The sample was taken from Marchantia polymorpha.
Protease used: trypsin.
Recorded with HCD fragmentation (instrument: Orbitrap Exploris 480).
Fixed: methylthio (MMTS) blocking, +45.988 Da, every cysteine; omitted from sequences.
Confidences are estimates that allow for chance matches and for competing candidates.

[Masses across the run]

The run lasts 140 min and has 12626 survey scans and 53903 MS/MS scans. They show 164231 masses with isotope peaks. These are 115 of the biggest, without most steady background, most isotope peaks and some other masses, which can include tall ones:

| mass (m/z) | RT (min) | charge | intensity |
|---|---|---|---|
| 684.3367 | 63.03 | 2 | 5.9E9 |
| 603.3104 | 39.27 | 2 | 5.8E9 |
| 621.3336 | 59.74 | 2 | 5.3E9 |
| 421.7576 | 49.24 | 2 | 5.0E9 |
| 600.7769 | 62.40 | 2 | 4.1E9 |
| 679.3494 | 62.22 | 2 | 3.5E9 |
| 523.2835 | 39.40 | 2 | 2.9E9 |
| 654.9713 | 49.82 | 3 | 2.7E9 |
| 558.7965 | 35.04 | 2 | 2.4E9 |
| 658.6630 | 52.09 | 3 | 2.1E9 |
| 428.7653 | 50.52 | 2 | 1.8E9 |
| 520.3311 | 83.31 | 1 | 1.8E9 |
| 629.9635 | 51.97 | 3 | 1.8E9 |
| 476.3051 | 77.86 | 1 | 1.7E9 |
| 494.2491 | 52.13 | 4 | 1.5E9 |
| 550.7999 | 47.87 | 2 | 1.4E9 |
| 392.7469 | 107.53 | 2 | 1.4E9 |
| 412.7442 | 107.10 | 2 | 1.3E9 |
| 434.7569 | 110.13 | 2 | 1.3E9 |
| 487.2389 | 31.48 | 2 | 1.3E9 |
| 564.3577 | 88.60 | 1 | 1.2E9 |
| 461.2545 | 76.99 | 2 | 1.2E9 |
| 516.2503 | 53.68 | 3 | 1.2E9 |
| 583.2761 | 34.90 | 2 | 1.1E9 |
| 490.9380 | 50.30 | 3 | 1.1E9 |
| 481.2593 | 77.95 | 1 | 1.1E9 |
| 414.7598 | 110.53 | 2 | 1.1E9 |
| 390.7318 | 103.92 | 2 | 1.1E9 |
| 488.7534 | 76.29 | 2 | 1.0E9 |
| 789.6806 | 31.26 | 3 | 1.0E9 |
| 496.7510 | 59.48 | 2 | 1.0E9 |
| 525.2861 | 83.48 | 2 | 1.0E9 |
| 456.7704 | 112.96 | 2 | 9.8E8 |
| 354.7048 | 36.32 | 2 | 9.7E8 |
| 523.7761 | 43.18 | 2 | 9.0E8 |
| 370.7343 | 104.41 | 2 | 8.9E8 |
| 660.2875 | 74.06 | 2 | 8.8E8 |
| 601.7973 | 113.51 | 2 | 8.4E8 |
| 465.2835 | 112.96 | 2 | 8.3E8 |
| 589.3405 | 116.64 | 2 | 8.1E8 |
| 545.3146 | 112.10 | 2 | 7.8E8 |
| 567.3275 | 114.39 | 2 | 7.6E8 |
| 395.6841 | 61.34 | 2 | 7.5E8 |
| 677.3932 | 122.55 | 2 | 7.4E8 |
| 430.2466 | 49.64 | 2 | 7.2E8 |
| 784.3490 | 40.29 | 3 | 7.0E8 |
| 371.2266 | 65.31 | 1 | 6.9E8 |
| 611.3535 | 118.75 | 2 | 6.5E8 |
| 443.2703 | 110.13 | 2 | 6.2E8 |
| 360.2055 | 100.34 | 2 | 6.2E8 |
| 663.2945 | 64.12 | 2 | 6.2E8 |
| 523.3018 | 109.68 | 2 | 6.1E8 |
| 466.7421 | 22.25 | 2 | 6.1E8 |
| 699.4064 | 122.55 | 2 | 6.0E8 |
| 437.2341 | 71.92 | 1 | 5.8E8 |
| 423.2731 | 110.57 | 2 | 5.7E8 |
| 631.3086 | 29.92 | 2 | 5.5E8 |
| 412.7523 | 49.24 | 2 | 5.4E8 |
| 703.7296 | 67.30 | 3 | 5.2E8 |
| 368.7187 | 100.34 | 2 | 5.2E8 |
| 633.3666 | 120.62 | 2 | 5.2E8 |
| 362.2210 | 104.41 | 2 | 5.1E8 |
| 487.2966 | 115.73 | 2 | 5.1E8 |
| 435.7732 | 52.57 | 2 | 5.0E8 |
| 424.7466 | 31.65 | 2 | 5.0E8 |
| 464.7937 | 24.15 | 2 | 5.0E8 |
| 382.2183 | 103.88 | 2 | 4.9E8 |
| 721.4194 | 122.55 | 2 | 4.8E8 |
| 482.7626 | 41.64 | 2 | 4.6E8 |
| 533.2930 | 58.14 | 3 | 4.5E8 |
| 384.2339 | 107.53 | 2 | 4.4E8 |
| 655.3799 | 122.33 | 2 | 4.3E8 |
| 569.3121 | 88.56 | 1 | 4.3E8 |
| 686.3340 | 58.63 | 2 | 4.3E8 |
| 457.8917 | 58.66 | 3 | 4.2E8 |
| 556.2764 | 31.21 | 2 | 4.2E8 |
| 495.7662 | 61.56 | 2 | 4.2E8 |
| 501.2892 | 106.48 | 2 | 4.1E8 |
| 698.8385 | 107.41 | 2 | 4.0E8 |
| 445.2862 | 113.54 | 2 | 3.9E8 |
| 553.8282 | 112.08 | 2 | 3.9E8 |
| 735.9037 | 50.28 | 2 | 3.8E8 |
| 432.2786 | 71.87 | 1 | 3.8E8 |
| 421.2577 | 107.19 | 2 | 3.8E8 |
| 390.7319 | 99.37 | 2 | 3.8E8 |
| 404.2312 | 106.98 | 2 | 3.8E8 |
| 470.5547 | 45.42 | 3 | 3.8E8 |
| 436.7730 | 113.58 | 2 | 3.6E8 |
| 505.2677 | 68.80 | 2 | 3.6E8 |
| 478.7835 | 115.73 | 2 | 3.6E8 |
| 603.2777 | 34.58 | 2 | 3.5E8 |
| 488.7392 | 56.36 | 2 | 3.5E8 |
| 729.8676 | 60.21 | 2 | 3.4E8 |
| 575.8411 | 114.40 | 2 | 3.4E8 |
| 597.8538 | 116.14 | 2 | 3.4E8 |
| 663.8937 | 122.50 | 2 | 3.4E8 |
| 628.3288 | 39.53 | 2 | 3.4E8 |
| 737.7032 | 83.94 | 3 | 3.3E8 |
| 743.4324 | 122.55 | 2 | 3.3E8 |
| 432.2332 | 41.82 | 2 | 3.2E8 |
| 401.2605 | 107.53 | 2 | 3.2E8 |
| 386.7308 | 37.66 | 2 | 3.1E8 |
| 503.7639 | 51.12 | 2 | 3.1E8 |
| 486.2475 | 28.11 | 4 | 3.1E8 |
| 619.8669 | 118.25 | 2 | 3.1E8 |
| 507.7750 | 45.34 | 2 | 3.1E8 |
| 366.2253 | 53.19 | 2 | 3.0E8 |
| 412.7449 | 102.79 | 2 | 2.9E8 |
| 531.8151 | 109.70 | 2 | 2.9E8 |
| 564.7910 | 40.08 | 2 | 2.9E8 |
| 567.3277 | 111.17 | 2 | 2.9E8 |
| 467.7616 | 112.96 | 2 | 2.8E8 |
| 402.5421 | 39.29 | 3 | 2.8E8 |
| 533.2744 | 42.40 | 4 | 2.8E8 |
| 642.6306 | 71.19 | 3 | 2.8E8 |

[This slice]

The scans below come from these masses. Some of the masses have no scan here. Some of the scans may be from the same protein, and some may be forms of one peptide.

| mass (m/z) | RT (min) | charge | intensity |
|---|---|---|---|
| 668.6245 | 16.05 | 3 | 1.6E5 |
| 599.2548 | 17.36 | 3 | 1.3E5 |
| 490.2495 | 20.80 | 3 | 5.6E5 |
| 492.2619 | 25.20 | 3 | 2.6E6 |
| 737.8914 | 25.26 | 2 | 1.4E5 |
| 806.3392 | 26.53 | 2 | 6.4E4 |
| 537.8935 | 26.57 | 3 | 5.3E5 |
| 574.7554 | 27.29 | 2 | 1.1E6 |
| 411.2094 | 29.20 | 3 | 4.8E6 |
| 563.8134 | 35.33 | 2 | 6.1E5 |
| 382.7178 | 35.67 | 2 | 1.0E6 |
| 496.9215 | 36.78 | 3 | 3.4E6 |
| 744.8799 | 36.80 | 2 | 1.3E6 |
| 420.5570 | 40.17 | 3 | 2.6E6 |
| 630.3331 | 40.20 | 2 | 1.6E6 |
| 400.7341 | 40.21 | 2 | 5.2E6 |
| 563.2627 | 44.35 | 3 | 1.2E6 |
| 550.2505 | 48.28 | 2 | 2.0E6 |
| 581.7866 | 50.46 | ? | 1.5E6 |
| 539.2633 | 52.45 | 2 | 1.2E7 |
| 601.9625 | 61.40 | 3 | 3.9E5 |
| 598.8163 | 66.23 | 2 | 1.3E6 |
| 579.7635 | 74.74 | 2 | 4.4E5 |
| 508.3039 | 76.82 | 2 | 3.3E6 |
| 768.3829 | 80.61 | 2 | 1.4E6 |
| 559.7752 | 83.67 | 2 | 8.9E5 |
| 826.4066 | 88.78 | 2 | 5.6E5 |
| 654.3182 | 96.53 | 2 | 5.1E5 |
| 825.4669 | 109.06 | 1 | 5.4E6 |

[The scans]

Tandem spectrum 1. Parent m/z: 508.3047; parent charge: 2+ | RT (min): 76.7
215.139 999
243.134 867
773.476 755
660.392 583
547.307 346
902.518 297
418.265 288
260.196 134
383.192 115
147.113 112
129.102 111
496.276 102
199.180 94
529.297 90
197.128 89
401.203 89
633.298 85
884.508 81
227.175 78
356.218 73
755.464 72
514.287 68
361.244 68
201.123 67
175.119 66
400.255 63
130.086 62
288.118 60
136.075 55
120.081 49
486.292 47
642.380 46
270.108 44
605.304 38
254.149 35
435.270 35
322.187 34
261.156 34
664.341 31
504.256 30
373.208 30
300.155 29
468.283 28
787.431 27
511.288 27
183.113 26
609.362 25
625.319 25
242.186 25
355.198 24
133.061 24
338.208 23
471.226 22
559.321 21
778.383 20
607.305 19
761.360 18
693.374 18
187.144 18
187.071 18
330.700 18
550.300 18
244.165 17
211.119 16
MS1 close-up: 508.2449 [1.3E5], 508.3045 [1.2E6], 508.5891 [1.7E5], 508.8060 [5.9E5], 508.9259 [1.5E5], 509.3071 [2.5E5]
Putative peptide: LEILEGTLK, probability 0.99
Protein: Uncharacterized protein (AXG93_4751s1330, A0A176VHF4)
Peak assignments: 147.113 = y1, 260.196 = y2, 361.244 = y3, 418.265 = y4, 547.307 = y5, 660.392 = y6, 330.700 = y6²⁺, 773.476 = y7, 902.518 = y8, 243.134 = b2, 356.218 = b3, 129.102 = y1-H2O, 130.086 = y1-NH3, 242.186 = y2-H2O, 400.255 = y4-H2O, 201.123 = y4-NH3²⁺, 529.297 = y5-H2O, 642.380 = y6-H2O, 322.187 = y6-NH3²⁺, 755.464 = y7-H2O, 884.508 = y8-H2O, 338.208 = b3-H2O, 215.139 = a2, 187.071 = int. EG, 199.180 = int. IL-CO, 227.175 = int. IL, 270.108 = int. EGT-H2O, 288.118 = int. EGT, 300.155 = int. LEG, 401.203 = int. LEGT

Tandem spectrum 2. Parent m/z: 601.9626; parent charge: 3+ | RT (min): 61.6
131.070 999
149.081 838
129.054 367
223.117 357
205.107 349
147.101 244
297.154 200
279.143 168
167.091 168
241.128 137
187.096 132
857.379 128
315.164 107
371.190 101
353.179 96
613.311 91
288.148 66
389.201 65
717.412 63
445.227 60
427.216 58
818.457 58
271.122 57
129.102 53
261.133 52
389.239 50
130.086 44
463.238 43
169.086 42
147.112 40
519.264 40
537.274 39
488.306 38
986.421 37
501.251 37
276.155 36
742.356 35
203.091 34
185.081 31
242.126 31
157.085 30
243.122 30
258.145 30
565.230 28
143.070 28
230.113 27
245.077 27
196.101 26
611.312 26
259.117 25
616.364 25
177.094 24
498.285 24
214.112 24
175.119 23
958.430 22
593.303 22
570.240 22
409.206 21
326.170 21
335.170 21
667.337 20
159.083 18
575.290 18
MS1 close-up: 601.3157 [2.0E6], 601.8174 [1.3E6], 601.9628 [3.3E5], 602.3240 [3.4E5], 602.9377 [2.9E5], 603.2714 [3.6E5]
Putative peptide: MRPLDEDETTQVLEK, probability 0.90
Protein: PUA domain-containing protein (AXG93_3296s1090, A0A176WJH3)
Peak assignments: 147.112 = y1, 276.155 = y2, 389.239 = y3, 488.306 = y4, 616.364 = y5, 717.412 = y6, 818.457 = y7, 288.148 = b2, 498.285 = b4, 613.311 = b5, 742.356 = b6, 857.379 = b7, 986.421 = b8, 129.102 = y1-H2O, 130.086 = y1-NH3, 258.145 = y2-H2O, 271.122 = b2-NH3, 958.430 = a8

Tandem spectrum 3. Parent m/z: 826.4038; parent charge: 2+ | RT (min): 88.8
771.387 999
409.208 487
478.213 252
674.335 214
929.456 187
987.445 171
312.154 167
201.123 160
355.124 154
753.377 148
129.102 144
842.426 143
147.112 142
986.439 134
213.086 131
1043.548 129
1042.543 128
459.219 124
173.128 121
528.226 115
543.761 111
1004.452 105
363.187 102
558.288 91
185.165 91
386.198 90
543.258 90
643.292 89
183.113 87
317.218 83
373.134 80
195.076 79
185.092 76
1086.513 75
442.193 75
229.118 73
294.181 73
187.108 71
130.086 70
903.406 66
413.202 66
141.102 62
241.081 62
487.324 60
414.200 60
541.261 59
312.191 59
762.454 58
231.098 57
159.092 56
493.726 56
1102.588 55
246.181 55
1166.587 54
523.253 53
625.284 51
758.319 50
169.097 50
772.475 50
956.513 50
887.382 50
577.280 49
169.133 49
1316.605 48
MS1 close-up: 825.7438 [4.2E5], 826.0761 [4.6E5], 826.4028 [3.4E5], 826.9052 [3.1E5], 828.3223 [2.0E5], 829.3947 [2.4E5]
Putative peptide: EENLEQM[Oxidation]FQGIAVK, probability 0.90
Protein: Uncharacterized protein (AXG93_4751s1330, A0A176VHF4)
Peak assignments: 147.112 = y1, 246.181 = y2, 317.218 = y3, 487.324 = y5, 762.454 = y7, 1166.587 = y10, 373.134 = b3, 129.102 = y1-H2O, 130.086 = y1-NH3, 1102.588 = y10-CH4SO, 241.081 = b2-H2O, 355.124 = b3-H2O, 231.098 = a2

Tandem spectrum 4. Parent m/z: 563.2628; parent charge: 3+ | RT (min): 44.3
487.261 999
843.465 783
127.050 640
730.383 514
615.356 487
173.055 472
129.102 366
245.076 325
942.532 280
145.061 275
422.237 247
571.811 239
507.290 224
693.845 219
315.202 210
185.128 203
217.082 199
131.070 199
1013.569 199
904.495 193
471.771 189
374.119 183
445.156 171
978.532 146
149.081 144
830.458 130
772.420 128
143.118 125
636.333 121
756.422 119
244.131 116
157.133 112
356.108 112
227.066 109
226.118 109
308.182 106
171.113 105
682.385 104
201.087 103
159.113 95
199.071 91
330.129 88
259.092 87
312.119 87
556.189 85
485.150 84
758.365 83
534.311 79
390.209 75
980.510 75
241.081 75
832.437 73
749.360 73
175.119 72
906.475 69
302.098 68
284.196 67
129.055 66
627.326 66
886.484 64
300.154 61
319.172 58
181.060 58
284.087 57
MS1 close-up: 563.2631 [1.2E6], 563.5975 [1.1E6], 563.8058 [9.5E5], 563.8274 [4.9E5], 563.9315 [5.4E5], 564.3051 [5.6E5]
Putative peptide: GDEDEEAVLDKPASGR, probability 0.99
Protein: DEAD-box RNA helicase (AXG93_3310s1060, A0A176W0W1)
Peak assignments: 175.119 = y1, 319.172 = y3, 390.209 = y4, 487.261 = y5, 615.356 = y6, 308.182 = y6²⁺, 730.383 = y7, 843.465 = y8, 422.237 = y8²⁺, 942.532 = y9, 471.771 = y9²⁺, 1013.569 = y10, 507.290 = y10²⁺, 571.811 = y11²⁺, 636.333 = y12²⁺, 693.845 = y13²⁺, 758.365 = y14²⁺, 173.055 = b2, 302.098 = b3, 627.326 = y12-H2O²⁺, 749.360 = y14-H2O²⁺, 284.087 = b3-H2O, 145.061 = a2, 143.118 = int. AV-CO, 171.113 = int. AV, 201.087 = int. EA, 217.082 = int. DE-CO, 227.066 = int. DE-H2O, 241.081 = int. EE-H2O, 244.131 = int. DK, 245.076 = int. DE, 259.092 = int. EE, 284.196 = int. AVL, 300.154 = int. EAV, 312.119 = int. EEA-H2O, 330.129 = int. EEA, 356.108 = int. EDE-H2O, 374.119 = int. EDE, 445.156 = int. DEEA

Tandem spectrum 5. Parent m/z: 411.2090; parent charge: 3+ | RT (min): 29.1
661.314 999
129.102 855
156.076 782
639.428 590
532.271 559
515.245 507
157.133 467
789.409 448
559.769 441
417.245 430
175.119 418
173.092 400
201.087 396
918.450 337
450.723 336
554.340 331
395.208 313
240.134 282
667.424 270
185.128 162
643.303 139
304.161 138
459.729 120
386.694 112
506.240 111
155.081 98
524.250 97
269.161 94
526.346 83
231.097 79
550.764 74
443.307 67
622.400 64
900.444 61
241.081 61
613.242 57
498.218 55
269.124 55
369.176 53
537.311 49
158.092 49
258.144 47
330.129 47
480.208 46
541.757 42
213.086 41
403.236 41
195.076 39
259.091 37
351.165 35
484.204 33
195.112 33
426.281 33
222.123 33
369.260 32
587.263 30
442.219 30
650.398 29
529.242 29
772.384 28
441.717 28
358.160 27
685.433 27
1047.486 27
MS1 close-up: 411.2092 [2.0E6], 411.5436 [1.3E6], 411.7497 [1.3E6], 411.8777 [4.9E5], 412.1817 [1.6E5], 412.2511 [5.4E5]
Putative peptide: LAEEKEDLER, probability 0.99
Protein: Uncharacterized protein (AXG93_4751s1330, A0A176VHF4)
Peak assignments: 175.119 = y1, 304.161 = y2, 417.245 = y3, 532.271 = y4, 661.314 = y5, 789.409 = y6, 395.208 = y6²⁺, 918.450 = y7, 459.729 = y7²⁺, 1047.486 = y8, 524.250 = y8²⁺, 559.769 = y9²⁺, 185.128 = b2, 158.092 = y1-NH3, 515.245 = y4-NH3, 643.303 = y5-H2O, 772.384 = y6-NH3, 386.694 = y6-NH3²⁺, 900.444 = y7-H2O, 450.723 = y7-H2O²⁺, 550.764 = y9-H2O²⁺, 157.133 = a2, 173.092 = int. AE-CO, 201.087 = int. AE, 231.097 = int. EE-CO, 240.134 = int. EK-H2O, 241.081 = int. EE-H2O, 258.144 = int. EK, 259.091 = int. EE, 330.129 = int. AEE, 358.160 = int. EDL

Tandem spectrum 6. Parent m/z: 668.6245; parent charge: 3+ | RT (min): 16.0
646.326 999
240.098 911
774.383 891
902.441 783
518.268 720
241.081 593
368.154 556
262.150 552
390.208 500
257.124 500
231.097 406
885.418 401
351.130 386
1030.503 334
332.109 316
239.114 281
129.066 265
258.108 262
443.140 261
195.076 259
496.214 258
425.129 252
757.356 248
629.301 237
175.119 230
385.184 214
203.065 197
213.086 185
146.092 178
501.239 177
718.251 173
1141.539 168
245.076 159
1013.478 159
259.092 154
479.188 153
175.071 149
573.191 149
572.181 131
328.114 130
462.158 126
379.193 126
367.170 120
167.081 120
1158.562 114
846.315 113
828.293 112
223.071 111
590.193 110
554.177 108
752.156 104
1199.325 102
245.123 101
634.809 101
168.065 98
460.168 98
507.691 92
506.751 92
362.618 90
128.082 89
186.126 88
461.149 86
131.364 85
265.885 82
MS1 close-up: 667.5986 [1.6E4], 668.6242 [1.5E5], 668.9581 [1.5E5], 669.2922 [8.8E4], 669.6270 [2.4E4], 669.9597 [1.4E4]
Putative peptide: EESDEQQQQQQQQQSR, probability 0.99
Protein: Uncharacterized protein (AXG93_4079s1090, A0A176VT82)
Peak assignments: 175.119 = y1, 262.150 = y2, 390.208 = y3, 518.268 = y4, 646.326 = y5, 774.383 = y6, 902.441 = y7, 1030.503 = y8, 1158.562 = y9, 259.092 = b2, 461.149 = b4, 590.193 = b5, 718.251 = b6, 846.315 = b7, 245.123 = y2-NH3, 501.239 = y4-NH3, 629.301 = y5-NH3, 757.356 = y6-NH3, 885.418 = y7-NH3, 1013.478 = y8-NH3, 506.751 = y8-H2O²⁺, 1141.539 = y9-NH3, 634.809 = y10-H2O²⁺, 241.081 = b2-H2O, 328.114 = b3-H2O, 443.140 = b4-H2O, 572.181 = b5-H2O, 828.293 = b7-H2O, 231.097 = a2, 175.071 = int. SD-CO, 203.065 = int. SD, 240.098 = int. EQ-H2O, 245.076 = int. DE, 257.124 = int. QQ, 258.108 = int. EQ, 332.109 = int. ESD, 385.184 = int. QQQ, 460.168 = int. SDEQ

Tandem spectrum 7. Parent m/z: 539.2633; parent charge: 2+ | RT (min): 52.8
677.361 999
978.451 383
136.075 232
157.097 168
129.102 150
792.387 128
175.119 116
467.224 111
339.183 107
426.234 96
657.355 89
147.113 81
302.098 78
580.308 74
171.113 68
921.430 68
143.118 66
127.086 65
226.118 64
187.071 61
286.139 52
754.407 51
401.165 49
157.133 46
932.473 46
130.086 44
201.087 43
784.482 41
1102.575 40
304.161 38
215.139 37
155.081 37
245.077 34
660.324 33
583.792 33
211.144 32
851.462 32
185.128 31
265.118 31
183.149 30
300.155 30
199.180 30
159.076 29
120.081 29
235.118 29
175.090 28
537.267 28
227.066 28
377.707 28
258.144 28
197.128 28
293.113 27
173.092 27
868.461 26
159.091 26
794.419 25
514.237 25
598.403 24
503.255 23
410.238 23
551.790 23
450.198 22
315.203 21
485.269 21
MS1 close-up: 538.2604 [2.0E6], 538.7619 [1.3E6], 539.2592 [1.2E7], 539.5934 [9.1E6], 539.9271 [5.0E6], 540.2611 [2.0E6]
Putative peptide: VGEDPLYER, probability 0.99
Protein: DEAD-box RNA helicase (AXG93_3310s1060, A0A176W0W1)
Peak assignments: 175.119 = y1, 304.161 = y2, 467.224 = y3, 580.308 = y4, 677.361 = y5, 339.183 = y5²⁺, 792.387 = y6, 921.430 = y7, 978.451 = y8, 157.097 = b2, 286.139 = b3, 401.165 = b4, 450.198 = y3-NH3, 129.102 = a2, 258.144 = a3, 159.076 = int. GE-CO, 183.149 = int. PL-CO, 187.071 = int. GE, 211.144 = int. PL, 227.066 = int. ED-H2O, 245.077 = int. ED, 265.118 = int. YE-CO, 293.113 = int. YE, 302.098 = int. GED, 136.075 = imm. Y

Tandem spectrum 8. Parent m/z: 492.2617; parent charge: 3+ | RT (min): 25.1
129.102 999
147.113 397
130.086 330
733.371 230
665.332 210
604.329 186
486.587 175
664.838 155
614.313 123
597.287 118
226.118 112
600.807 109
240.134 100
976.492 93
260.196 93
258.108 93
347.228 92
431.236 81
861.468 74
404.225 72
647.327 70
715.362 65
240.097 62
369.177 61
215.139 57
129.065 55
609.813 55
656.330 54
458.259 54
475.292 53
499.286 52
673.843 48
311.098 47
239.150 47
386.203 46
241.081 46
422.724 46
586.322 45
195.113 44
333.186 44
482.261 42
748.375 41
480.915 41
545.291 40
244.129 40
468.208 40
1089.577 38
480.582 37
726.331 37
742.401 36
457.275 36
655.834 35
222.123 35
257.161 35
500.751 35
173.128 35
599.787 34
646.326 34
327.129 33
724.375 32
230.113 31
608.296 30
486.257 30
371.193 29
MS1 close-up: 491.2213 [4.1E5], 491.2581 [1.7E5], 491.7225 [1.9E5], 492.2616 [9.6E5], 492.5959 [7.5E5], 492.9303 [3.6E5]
Putative peptide: KQELDKEEQSLK, probability 0.99
Protein: Uncharacterized protein (AXG93_4751s1330, A0A176VHF4)
Peak assignments: 147.113 = y1, 260.196 = y2, 347.228 = y3, 604.329 = y5, 733.371 = y6, 861.468 = y7, 431.236 = y7²⁺, 976.492 = y8, 1089.577 = y9, 545.291 = y9²⁺, 609.813 = y10²⁺, 673.843 = y11²⁺, 257.161 = b2, 386.203 = b3, 499.286 = b4, 614.313 = b5, 500.751 = b8²⁺, 608.296 = b10²⁺, 664.838 = b11²⁺, 129.102 = y1-H2O, 130.086 = y1-NH3, 457.275 = y4-H2O, 458.259 = y4-NH3, 586.322 = y5-H2O, 715.362 = y6-H2O, 422.724 = y7-NH3²⁺, 600.807 = y10-H2O²⁺, 665.332 = y11-NH3²⁺, 239.150 = b2-H2O, 240.134 = b2-NH3, 369.177 = b3-NH3, 482.261 = b4-NH3, 597.287 = b5-NH3, 599.787 = b10-NH3²⁺, 655.834 = b11-H2O²⁺, 656.330 = b11-NH3²⁺, 486.257 = parent-H2O³⁺, 486.587 = parent-NH3³⁺, 230.113 = int. QE-CO, 240.097 = int. QE-H2O, 244.129 = int. DK, 258.108 = int. QE, 371.193 = int. QEL

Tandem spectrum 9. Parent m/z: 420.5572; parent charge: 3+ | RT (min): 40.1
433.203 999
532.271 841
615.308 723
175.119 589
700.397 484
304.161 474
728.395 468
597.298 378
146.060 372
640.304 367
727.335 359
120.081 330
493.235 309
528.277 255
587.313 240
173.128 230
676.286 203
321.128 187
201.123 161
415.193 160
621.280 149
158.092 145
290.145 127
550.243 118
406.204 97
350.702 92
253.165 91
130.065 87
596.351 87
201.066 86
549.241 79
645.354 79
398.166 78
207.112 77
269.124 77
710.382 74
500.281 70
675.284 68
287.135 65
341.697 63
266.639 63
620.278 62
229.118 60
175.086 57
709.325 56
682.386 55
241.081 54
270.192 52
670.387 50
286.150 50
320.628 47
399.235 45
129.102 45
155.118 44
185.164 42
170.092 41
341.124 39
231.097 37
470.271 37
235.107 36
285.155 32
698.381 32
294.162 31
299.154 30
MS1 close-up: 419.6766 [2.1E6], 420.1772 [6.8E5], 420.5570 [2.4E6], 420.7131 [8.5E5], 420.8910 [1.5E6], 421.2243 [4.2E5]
Putative peptide: LREESLVEER, probability 0.99
Protein: Uncharacterized protein (AXG93_4751s1330, A0A176VHF4)
Peak assignments: 175.119 = y1, 304.161 = y2, 433.203 = y3, 532.271 = y4, 266.639 = y4²⁺, 645.354 = y5, 270.192 = b2, 399.235 = b3, 528.277 = b4, 615.308 = b5, 728.395 = b6, 158.092 = y1-NH3, 286.150 = y2-H2O, 287.135 = y2-NH3, 415.193 = y3-H2O, 253.165 = b2-NH3, 597.298 = b5-H2O, 299.154 = b5-H2O²⁺, 710.382 = b6-H2O, 500.281 = a4, 587.313 = a5, 700.397 = a6, 173.128 = int. SL-CO, 201.123 = int. SL, 229.118 = int. VE

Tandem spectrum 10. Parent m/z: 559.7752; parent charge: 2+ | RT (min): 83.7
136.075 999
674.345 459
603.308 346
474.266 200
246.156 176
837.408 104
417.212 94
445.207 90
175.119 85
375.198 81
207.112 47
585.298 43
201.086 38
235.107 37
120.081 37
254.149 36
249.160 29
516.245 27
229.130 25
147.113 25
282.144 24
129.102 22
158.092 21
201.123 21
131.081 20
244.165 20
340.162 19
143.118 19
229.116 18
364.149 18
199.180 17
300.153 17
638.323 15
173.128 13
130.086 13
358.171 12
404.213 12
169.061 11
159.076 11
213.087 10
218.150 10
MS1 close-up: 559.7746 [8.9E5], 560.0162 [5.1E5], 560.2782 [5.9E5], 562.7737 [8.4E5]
Putative peptide: [Gln->pyro-Glu]-QGLYAEVEAR, probability 0.99
Protein: Uncharacterized protein (AXG93_4751s1330, A0A176VHF4)
Peak assignments: 175.119 = y1, 246.156 = y2, 375.198 = y3, 474.266 = y4, 603.308 = y5, 674.345 = y6, 837.408 = y7, 169.061 = b2, 282.144 = b3, 445.207 = b4, 516.245 = b5, 158.092 = y1-NH3, 229.130 = y2-NH3, 358.171 = y3-NH3, 585.298 = y5-H2O, 254.149 = a3, 417.212 = a4, 201.086 = int. AE, 201.123 = int. EV-CO, 207.112 = int. YA-CO, 229.116 = int. EV, 235.107 = int. YA, 300.153 = int. AEV, 364.149 = int. YAE, 136.075 = imm. Y

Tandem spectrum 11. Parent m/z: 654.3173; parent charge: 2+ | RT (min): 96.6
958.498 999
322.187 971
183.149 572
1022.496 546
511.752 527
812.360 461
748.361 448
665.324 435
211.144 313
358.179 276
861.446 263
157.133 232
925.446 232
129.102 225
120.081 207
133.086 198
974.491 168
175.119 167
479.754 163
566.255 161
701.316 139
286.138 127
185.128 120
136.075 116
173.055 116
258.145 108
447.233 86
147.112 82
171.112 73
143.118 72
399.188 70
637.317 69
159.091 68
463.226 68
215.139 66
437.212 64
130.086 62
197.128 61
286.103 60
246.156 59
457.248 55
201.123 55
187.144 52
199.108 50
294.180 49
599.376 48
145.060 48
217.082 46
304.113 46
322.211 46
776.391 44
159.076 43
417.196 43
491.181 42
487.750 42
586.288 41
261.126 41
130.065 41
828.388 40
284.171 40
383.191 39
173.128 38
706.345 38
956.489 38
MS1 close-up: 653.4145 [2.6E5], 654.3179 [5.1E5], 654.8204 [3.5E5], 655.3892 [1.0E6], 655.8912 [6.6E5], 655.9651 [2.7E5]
Putative peptide: DGLPLM[Oxidation]VEDFR, probability 0.99
Protein: UDP-glucuronate decarboxylase (Mp_5g19150, A0AAF6BJZ1)
Peak assignments: 175.119 = y1, 322.187 = y2, 437.212 = y3, 566.255 = y4, 665.324 = y5, 812.360 = y6, 925.446 = y7, 463.226 = y7²⁺, 1022.496 = y8, 511.752 = y8²⁺, 173.055 = b2, 286.138 = b3, 383.191 = b4, 748.361 = y6-CH4SO, 861.446 = y7-CH4SO, 958.498 = y8-CH4SO, 479.754 = y8-CH4SO²⁺, 145.060 = a2, 258.145 = a3, 143.118 = int. GL-CO, 171.112 = int. GL, 183.149 = int. LP-CO, 211.144 = int. LP, 261.126 = int. LM[Oxidation], 358.179 = int. PLM[Oxidation], 457.248 = int. PLM[Oxidation]V, 491.181 = int. M[Oxidation]VED, 586.288 = int. PLM[Oxidation]VE, 701.316 = int. PLM[Oxidation]VED, 120.081 = imm. F

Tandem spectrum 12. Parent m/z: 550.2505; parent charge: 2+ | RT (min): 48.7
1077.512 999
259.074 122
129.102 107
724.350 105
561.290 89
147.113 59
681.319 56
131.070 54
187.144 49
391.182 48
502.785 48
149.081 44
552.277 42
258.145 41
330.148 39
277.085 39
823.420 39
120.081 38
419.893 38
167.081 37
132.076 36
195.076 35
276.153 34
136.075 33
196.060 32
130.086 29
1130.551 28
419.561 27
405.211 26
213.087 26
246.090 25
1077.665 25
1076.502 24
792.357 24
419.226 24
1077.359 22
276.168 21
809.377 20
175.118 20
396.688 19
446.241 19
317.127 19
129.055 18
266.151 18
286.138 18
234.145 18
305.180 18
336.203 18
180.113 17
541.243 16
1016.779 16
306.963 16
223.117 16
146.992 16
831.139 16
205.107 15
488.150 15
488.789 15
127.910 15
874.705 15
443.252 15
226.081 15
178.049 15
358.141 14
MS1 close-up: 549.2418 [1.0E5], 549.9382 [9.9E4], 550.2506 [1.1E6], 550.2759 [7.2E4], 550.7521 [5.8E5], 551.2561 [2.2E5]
Putative peptide: EM[Oxidation]VYGIDEK, probability 0.99
Protein: Uncharacterized protein (AXG93_4751s1330, A0A176VHF4)
Peak assignments: 147.113 = y1, 276.153 = y2, 391.182 = y3, 561.290 = y5, 724.350 = y6, 823.420 = y7, 277.085 = b2, 129.102 = y1-H2O, 130.086 = y1-NH3, 258.145 = y2-H2O, 213.087 = b2-CH4SO, 259.074 = b2-H2O, 358.141 = b3-H2O, 541.243 = parent-H2O²⁺, 286.138 = int. GID, 136.075 = imm. Y

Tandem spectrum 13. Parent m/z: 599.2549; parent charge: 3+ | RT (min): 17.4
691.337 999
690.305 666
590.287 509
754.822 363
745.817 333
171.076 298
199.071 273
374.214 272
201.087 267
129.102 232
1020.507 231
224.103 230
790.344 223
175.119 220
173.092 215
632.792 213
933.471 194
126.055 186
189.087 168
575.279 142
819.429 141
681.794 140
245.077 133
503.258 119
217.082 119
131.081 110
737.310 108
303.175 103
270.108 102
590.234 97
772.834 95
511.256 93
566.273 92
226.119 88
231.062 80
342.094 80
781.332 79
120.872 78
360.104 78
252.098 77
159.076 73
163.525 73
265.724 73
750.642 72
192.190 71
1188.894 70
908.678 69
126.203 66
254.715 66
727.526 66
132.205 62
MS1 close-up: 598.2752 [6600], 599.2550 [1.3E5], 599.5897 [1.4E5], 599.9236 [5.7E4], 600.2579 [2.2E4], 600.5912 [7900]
Putative peptide: ESAEDDESNKTSEAQR, probability 0.99
Protein: DEAD-box RNA helicase (AXG93_3310s1060, A0A176W0W1)
Peak assignments: 175.119 = y1, 303.175 = y2, 374.214 = y3, 503.258 = y4, 590.287 = y5, 691.337 = y6, 819.429 = y7, 933.471 = y8, 1020.507 = y9, 575.279 = y10²⁺, 632.792 = y11²⁺, 690.305 = y12²⁺, 754.822 = y13²⁺, 790.344 = y14²⁺, 217.082 = b2, 566.273 = y10-H2O²⁺, 681.794 = y12-NH3²⁺, 745.817 = y13-H2O²⁺, 781.332 = y14-H2O²⁺, 199.071 = b2-H2O, 270.108 = b3-H2O, 189.087 = a2, 131.081 = int. SA-CO, 159.076 = int. SA, 173.092 = int. AE-CO, 201.087 = int. AE, 231.062 = int. DD, 245.077 = int. ED, 342.094 = int. EDD-H2O, 360.104 = int. EDD

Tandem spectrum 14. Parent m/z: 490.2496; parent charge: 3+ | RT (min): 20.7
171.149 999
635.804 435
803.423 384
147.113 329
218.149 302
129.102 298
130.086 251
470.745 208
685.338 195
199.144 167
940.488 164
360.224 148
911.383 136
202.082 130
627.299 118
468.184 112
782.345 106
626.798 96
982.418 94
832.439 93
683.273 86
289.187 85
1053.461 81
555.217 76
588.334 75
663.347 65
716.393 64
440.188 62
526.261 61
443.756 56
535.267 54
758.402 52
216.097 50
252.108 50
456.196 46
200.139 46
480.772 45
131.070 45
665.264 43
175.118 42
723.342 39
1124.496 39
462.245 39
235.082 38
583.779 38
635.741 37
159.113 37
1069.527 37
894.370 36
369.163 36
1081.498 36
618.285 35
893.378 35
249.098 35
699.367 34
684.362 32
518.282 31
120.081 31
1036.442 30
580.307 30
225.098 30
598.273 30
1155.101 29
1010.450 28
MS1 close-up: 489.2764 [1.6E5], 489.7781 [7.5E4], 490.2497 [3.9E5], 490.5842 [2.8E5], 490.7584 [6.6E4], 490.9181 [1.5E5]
Putative peptide: VVSNEHSQVEAAAK, probability 0.99
Protein: DEAD-box RNA helicase (AXG93_3310s1060, A0A176W0W1)
Peak assignments: 147.113 = y1, 218.149 = y2, 289.187 = y3, 360.224 = y4, 588.334 = y6, 716.393 = y7, 803.423 = y8, 940.488 = y9, 470.745 = y9²⁺, 1069.527 = y10, 535.267 = y10²⁺, 635.804 = y12²⁺, 685.338 = y13²⁺, 199.144 = b2, 129.102 = y1-H2O, 130.086 = y1-NH3, 200.139 = y2-H2O, 699.367 = y7-NH3, 526.261 = y10-H2O²⁺, 583.779 = y11-NH3²⁺, 626.798 = y12-H2O²⁺, 171.149 = a2, 202.082 = int. SN, 216.097 = int. SQ, 225.098 = int. HS, 468.184 = int. SNEH, 627.299 = y12-H2O²⁺+i

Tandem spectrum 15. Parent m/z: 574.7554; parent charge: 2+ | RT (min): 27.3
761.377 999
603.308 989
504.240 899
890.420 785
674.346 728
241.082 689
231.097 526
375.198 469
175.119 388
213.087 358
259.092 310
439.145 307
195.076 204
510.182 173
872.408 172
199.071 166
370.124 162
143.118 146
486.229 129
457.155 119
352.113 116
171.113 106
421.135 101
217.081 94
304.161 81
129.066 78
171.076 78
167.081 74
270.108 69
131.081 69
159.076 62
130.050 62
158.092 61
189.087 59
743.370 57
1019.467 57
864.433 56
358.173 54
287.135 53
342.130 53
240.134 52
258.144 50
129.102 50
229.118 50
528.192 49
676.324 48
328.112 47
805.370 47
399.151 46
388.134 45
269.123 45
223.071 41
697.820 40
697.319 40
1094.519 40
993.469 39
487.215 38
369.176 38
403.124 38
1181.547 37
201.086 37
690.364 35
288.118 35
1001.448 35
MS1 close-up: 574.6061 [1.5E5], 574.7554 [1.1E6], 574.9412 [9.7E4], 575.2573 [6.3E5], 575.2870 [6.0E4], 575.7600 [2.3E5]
Putative peptide: EEESAVEAER, probability 0.99
Protein: Uncharacterized protein (AXG93_4751s1330, A0A176VHF4)
Peak assignments: 175.119 = y1, 304.161 = y2, 375.198 = y3, 504.240 = y4, 603.308 = y5, 674.346 = y6, 761.377 = y7, 890.420 = y8, 1019.467 = y9, 259.092 = b2, 388.134 = b3, 158.092 = y1-NH3, 287.135 = y2-NH3, 358.173 = y3-NH3, 486.229 = y4-H2O, 487.215 = y4-NH3, 743.370 = y7-H2O, 872.408 = y8-H2O, 1001.448 = y9-H2O, 241.082 = b2-H2O, 370.124 = b3-H2O, 457.155 = b4-H2O, 528.192 = b5-H2O, 231.097 = a2, 131.081 = int. SA-CO, 143.118 = int. AV-CO, 159.076 = int. SA, 171.113 = int. AV, 189.087 = int. ES-CO, 199.071 = int. ES-H2O, 201.086 = int. EA, 217.081 = int. ES, 229.118 = int. VE, 240.134 = int. SAV-H2O, 258.144 = int. SAV, 270.108 = int. ESA-H2O, 288.118 = int. ESA

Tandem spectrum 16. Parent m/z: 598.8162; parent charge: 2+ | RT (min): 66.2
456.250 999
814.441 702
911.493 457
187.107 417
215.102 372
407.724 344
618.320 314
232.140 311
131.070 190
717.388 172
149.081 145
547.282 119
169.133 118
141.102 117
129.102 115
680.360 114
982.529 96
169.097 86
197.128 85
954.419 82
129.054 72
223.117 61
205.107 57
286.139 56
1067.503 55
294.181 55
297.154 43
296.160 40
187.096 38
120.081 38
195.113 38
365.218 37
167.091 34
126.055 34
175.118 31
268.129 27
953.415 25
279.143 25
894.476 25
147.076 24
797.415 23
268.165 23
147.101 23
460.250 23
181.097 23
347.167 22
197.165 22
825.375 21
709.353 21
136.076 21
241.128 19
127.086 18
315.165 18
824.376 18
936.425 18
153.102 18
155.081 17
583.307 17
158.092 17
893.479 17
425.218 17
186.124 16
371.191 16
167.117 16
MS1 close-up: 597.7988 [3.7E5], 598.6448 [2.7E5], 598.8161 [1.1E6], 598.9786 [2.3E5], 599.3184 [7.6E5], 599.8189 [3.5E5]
Putative peptide: DVAPPVASLDGR, probability 0.99
Protein: Uncharacterized protein (AXG93_4751s1330, A0A176VHF4)
Peak assignments: 175.118 = y1, 232.140 = y2, 347.167 = y3, 460.250 = y4, 547.282 = y5, 618.320 = y6, 717.388 = y7, 814.441 = y8, 407.724 = y8²⁺, 911.493 = y9, 456.250 = y9²⁺, 982.529 = y10, 215.102 = b2, 286.139 = b3, 158.092 = y1-NH3, 797.415 = y8-NH3, 893.479 = y9-H2O, 268.129 = b3-H2O, 187.107 = a2, 141.102 = int. AP-CO, 167.117 = int. PP-CO, 169.097 = int. AP, 169.133 = int. PV-CO, 195.113 = int. PP, 197.128 = int. PV, 268.165 = int. VAP, 294.181 = int. PPV, 365.218 = int. VAPP, 583.307 = int. PVASLD

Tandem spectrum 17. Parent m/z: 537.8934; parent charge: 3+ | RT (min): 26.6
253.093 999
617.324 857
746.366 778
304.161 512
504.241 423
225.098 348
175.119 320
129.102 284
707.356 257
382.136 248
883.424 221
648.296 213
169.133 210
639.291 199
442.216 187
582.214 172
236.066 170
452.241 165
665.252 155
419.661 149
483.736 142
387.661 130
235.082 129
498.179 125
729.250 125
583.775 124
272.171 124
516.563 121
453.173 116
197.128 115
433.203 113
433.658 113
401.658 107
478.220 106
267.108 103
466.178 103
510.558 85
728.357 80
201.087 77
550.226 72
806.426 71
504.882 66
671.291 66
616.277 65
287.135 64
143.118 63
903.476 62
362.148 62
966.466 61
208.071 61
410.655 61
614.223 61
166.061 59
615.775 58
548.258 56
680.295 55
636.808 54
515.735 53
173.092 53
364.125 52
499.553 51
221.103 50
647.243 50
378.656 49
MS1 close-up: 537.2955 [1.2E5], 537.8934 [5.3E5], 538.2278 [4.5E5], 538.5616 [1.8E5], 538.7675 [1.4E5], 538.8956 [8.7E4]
Putative peptide: DHEAEM[Oxidation]HELAEER, probability 0.99
Protein: Uncharacterized protein (AXG93_4751s1330, A0A176VHF4)
Peak assignments: 175.119 = y1, 304.161 = y2, 433.203 = y3, 504.241 = y4, 617.324 = y5, 746.366 = y6, 883.424 = y7, 442.216 = y7²⁺, 515.735 = y8²⁺, 615.775 = y10²⁺, 680.295 = y11²⁺, 499.553 = y12³⁺, 253.093 = b2, 382.136 = b3, 453.173 = b4, 582.214 = b5, 729.250 = b6, 433.658 = b7²⁺, 498.179 = b8²⁺, 287.135 = y2-NH3, 728.357 = y6-H2O, 966.466 = y8-CH4SO, 483.736 = y8-CH4SO²⁺, 583.775 = y10-CH4SO²⁺, 648.296 = y11-CH4SO²⁺, 671.291 = y11-H2O²⁺, 235.082 = b2-H2O, 364.125 = b3-H2O, 665.252 = b6-CH4SO, 225.098 = a2, 516.563 = parent-CH4SO³⁺, 173.092 = int. EA-CO, 201.087 = int. EA, 267.108 = int. HE, 616.277 = y10²⁺+i

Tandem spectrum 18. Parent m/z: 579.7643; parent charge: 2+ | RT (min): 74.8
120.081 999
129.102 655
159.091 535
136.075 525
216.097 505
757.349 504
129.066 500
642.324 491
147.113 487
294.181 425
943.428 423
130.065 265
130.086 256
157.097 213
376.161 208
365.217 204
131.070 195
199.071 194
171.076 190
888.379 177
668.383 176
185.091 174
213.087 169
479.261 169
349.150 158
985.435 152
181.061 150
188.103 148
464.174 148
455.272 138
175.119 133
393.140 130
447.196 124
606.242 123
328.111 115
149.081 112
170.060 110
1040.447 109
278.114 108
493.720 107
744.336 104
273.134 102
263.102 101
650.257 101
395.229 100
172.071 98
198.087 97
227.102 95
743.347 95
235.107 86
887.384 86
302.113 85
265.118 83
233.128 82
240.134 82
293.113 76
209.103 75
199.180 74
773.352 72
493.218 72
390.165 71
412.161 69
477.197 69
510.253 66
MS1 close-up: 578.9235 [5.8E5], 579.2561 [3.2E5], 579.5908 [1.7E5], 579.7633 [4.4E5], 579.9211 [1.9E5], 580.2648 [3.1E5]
Putative peptide: TNWDYNAFK, probability 0.99
Protein: Proteasome subunit beta (AXG93_3457s1260, A0A176VZG3)
Peak assignments: 147.113 = y1, 294.181 = y2, 365.217 = y3, 479.261 = y4, 240.134 = y4²⁺, 642.324 = y5, 757.349 = y6, 943.428 = y7, 216.097 = b2, 129.102 = y1-H2O, 130.086 = y1-NH3, 1040.447 = y8-NH3, 198.087 = b2-H2O, 199.071 = b2-NH3, 188.103 = a2, 278.114 = int. YN, 302.113 = int. WD, 349.150 = int. YNA, 393.140 = int. DYN, 464.174 = int. DYNA, 120.081 = imm. F, 136.075 = imm. Y, 159.091 = imm. W

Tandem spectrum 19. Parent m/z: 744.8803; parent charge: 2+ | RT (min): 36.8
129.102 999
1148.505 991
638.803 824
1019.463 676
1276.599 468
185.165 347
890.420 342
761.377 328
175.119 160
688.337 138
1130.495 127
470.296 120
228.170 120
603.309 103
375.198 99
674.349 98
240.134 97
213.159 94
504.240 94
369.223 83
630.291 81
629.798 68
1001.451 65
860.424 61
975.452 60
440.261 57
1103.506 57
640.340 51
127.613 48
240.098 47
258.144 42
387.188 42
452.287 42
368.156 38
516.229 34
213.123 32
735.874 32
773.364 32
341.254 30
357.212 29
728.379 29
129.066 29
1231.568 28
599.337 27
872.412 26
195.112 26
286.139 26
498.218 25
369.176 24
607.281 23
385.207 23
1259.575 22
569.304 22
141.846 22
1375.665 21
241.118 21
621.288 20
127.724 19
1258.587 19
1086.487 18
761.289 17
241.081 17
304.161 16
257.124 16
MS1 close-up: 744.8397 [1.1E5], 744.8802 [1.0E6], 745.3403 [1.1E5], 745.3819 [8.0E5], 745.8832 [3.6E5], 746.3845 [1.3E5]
Relative to scan 15, this peptide measures about 340.25 Da heavier. Recurring here: that scan's y2, y3, y4, y5, y6, y7, y8 and y9. Shifted by that mass: that scan's b2 to 599.337 (b5 here), b3 to 728.379 (b6 here).
Putative peptide: IVKEEESAVEAER, probability 0.99
Protein: Uncharacterized protein (AXG93_4751s1330, A0A176VHF4)
Peak assignments: 175.119 = y1, 304.161 = y2, 375.198 = y3, 504.240 = y4, 603.309 = y5, 674.349 = y6, 761.377 = y7, 890.420 = y8, 1019.463 = y9, 1148.505 = y10, 1276.599 = y11, 638.803 = y11²⁺, 1375.665 = y12, 688.337 = y12²⁺, 213.159 = b2, 341.254 = b3, 470.296 = b4, 599.337 = b5, 728.379 = b6, 872.412 = y8-H2O, 1001.451 = y9-H2O, 1130.495 = y10-H2O, 1258.587 = y11-H2O, 1259.575 = y11-NH3, 629.798 = y11-H2O²⁺, 630.291 = y11-NH3²⁺, 452.287 = b4-H2O, 185.165 = a2, 735.874 = parent-H2O²⁺, 228.170 = int. VK, 240.134 = int. KE-H2O, 258.144 = int. KE, 357.212 = int. VKE, 369.176 = int. KEE-H2O, 387.188 = int. KEE, 516.229 = int. KEEE

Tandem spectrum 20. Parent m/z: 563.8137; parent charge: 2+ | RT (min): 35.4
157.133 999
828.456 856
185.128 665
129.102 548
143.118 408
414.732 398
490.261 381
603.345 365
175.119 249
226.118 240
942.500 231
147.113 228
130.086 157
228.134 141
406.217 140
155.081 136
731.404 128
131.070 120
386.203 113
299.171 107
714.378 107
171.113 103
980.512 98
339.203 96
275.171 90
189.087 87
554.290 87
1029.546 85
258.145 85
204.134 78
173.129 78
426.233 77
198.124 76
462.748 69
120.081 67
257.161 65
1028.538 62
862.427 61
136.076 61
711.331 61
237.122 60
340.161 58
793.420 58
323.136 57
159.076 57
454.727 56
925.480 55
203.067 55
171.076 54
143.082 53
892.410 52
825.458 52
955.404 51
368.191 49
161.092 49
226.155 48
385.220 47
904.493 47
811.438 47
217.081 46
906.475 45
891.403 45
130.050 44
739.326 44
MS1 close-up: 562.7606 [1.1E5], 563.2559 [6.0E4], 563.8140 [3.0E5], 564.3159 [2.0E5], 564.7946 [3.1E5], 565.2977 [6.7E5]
Putative peptide: ALNPQLSQQK, probability 0.99
Protein: Uncharacterized protein (AXG93_4079s1090, A0A176VT82)
Peak assignments: 147.113 = y1, 275.171 = y2, 490.261 = y4, 603.345 = y5, 731.404 = y6, 828.456 = y7, 414.732 = y7²⁺, 942.500 = y8, 185.128 = b2, 299.171 = b3, 980.512 = b9, 129.102 = y1-H2O, 130.086 = y1-NH3, 257.161 = y2-H2O, 258.145 = y2-NH3, 385.220 = y3-H2O, 386.203 = y3-NH3, 714.378 = y6-NH3, 406.217 = y7-NH3²⁺, 925.480 = y8-NH3, 462.748 = y8-H2O²⁺, 157.133 = a2, 198.124 = int. PQ-CO, 226.118 = int. PQ, 228.134 = int. LN, 339.203 = int. PQL, 340.161 = int. NPQ, 426.233 = int. PQLS, 554.290 = int. PQLSQ

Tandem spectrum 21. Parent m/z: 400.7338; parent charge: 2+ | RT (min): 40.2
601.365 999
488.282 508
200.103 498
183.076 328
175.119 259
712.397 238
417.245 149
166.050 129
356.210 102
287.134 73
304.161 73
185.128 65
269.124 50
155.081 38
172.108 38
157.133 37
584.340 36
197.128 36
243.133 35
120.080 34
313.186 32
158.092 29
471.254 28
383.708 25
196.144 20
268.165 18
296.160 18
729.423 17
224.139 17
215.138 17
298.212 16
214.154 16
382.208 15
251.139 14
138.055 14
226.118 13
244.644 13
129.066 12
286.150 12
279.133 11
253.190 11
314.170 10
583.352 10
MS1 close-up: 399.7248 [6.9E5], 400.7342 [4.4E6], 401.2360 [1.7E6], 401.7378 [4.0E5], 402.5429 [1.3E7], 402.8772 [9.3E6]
Putative peptide: AQLALER, probability 0.98
Protein: Uncharacterized protein (AXG93_4751s1330, A0A176VHF4)
Peak assignments: 175.119 = y1, 304.161 = y2, 417.245 = y3, 488.282 = y4, 244.644 = y4²⁺, 601.365 = y5, 729.423 = y6, 200.103 = b2, 313.186 = b3, 158.092 = y1-NH3, 286.150 = y2-H2O, 287.134 = y2-NH3, 471.254 = y4-NH3, 583.352 = y5-H2O, 584.340 = y5-NH3, 712.397 = y6-NH3, 356.210 = y6-H2O²⁺, 183.076 = b2-NH3, 296.160 = b3-NH3, 172.108 = a2, 157.133 = int. LA-CO, 185.128 = int. LA, 215.138 = int. LE-CO, 243.133 = int. LE, 298.212 = int. LAL, 314.170 = int. ALE

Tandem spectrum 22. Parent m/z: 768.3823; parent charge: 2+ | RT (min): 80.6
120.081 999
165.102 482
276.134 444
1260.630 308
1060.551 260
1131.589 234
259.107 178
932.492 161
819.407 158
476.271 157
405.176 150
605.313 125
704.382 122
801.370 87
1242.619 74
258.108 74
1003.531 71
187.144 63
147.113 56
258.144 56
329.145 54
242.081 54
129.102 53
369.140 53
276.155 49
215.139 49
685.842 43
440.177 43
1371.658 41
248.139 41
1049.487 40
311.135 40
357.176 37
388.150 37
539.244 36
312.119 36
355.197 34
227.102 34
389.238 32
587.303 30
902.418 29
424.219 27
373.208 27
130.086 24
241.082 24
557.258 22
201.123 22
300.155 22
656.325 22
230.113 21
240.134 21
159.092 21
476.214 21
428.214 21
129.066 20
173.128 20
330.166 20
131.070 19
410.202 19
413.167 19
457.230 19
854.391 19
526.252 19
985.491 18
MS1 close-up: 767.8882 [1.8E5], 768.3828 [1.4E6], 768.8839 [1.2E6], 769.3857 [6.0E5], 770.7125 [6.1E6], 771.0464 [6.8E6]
Putative peptide: FQEAGALDVESLEK, probability 0.99
Protein: Uncharacterized protein (AXG93_4751s1330, A0A176VHF4)
Peak assignments: 147.113 = y1, 276.155 = y2, 389.238 = y3, 476.271 = y4, 605.313 = y5, 704.382 = y6, 819.407 = y7, 932.492 = y8, 1003.531 = y9, 1060.551 = y10, 1131.589 = y11, 276.134 = b2, 405.176 = b3, 476.214 = b4, 129.102 = y1-H2O, 130.086 = y1-NH3, 258.144 = y2-H2O, 587.303 = y5-H2O, 685.842 = y13-H2O²⁺, 259.107 = b2-NH3, 388.150 = b3-NH3, 248.139 = a2, 129.066 = int. AG, 173.128 = int. SL-CO, 201.123 = int. SL, 230.113 = int. QE-CO, 258.108 = int. QE, 300.155 = int. ALD, 311.135 = int. QEA-H2O, 329.145 = int. QEA, 330.166 = int. ESL, 357.176 = int. GALD, 457.230 = int. LDVE, 120.081 = imm. F

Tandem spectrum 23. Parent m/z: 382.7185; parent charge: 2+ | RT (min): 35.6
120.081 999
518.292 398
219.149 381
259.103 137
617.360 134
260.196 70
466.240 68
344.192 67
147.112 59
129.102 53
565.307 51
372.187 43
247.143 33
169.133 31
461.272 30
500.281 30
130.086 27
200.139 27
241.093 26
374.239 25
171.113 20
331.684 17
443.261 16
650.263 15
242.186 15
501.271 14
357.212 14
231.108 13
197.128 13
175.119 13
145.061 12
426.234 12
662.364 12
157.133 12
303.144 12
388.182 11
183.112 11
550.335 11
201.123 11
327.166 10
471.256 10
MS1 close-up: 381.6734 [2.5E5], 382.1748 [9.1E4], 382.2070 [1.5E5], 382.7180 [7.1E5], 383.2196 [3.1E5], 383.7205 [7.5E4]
Putative peptide: FVGSNLK, probability 0.99
Protein: PUA domain-containing protein (AXG93_3296s1090, A0A176WJH3)
Peak assignments: 147.112 = y1, 260.196 = y2, 374.239 = y3, 461.272 = y4, 518.292 = y5, 617.360 = y6, 247.143 = b2, 129.102 = y1-H2O, 130.086 = y1-NH3, 242.186 = y2-H2O, 357.212 = y3-NH3, 443.261 = y4-H2O, 500.281 = y5-H2O, 219.149 = a2, 145.061 = int. GS, 241.093 = int. GSN-H2O, 259.103 = int. GSN, 372.187 = int. GSNL, 120.081 = imm. F

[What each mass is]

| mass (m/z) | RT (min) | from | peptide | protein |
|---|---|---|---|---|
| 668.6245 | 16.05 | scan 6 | EESDEQQQQQQQQQSR | Uncharacterized protein (A0A176VT82) |
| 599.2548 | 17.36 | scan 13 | ESAEDDESNKTSEAQR | DEAD-box RNA helicase (A0A176W0W1) |
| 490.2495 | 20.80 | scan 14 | VVSNEHSQVEAAAK | DEAD-box RNA helicase (A0A176W0W1) |
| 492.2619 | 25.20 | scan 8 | KQELDKEEQSLK | Uncharacterized protein (A0A176VHF4) |
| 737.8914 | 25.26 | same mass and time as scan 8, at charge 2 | KQELDKEEQSLK | Uncharacterized protein (A0A176VHF4) |
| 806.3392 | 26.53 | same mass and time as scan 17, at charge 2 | DHEAEM[Oxidation]HELAEER | Uncharacterized protein (A0A176VHF4) |
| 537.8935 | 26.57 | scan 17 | DHEAEM[Oxidation]HELAEER | Uncharacterized protein (A0A176VHF4) |
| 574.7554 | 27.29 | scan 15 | EEESAVEAER | Uncharacterized protein (A0A176VHF4) |
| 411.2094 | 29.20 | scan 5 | LAEEKEDLER | Uncharacterized protein (A0A176VHF4) |
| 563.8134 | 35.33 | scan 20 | ALNPQLSQQK | Uncharacterized protein (A0A176VT82) |
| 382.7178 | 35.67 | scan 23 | FVGSNLK | PUA domain-containing protein (A0A176WJH3) |
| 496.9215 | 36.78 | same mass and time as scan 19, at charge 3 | IVKEEESAVEAER | Uncharacterized protein (A0A176VHF4) |
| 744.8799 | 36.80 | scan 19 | IVKEEESAVEAER | Uncharacterized protein (A0A176VHF4) |
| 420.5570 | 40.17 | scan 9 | LREESLVEER | Uncharacterized protein (A0A176VHF4) |
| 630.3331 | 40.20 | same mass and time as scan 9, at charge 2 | LREESLVEER | Uncharacterized protein (A0A176VHF4) |
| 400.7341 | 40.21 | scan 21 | AQLALER | Uncharacterized protein (A0A176VHF4) |
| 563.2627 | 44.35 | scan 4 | GDEDEEAVLDKPASGR | DEAD-box RNA helicase (A0A176W0W1) |
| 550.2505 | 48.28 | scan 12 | EM[Oxidation]VYGIDEK | Uncharacterized protein (A0A176VHF4) |
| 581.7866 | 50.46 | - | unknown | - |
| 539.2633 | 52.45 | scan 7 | VGEDPLYER | DEAD-box RNA helicase (A0A176W0W1) |
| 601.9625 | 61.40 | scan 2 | MRPLDEDETTQVLEK | PUA domain-containing protein (A0A176WJH3) |
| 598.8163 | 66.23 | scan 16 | DVAPPVASLDGR | Uncharacterized protein (A0A176VHF4) |
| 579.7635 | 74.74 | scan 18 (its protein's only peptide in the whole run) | TNWDYNAFK | Proteasome subunit beta (A0A176VZG3) (rests on one peptide) |
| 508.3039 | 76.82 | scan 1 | LEILEGTLK | Uncharacterized protein (A0A176VHF4) |
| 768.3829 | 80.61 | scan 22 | FQEAGALDVESLEK | Uncharacterized protein (A0A176VHF4) |
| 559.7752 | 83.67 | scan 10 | [Gln->pyro-Glu]-QGLYAEVEAR | Uncharacterized protein (A0A176VHF4) |
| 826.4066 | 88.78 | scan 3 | EENLEQM[Oxidation]FQGIAVK | Uncharacterized protein (A0A176VHF4) |
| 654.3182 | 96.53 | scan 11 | DGLPLM[Oxidation]VEDFR | UDP-glucuronate decarboxylase (A0AAF6BJZ1) |
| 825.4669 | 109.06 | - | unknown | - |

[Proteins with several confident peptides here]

- Scans 1, 3, 5, 8, 9, 10, 12, 15, 16, 17, 19, 21 and 22: 13 peptides of Uncharacterized protein (AXG93_4751s1330, A0A176VHF4). These scans cover residues 64-75, 90-103, 217-225, 269-290, 415-433, 517-530, 533-545, 548-557, 567-573 and 586-598 of its 1469 residues.
- Scans 2 and 23: 2 peptides of PUA domain-containing protein (AXG93_3296s1090, A0A176WJH3). These scans cover residues 1-15 and 19-25 of its 118 residues.
- Scans 4, 7, 13 and 14: 4 peptides of DEAD-box RNA helicase (AXG93_3310s1060, A0A176W0W1). These scans cover residues 375-397, 427-442 and 536-551 of its 995 residues.
- Scans 6 and 20: 2 peptides of Uncharacterized protein (AXG93_4079s1090, A0A176VT82). These scans cover residues 225-234 and 325-340 of its 500 residues.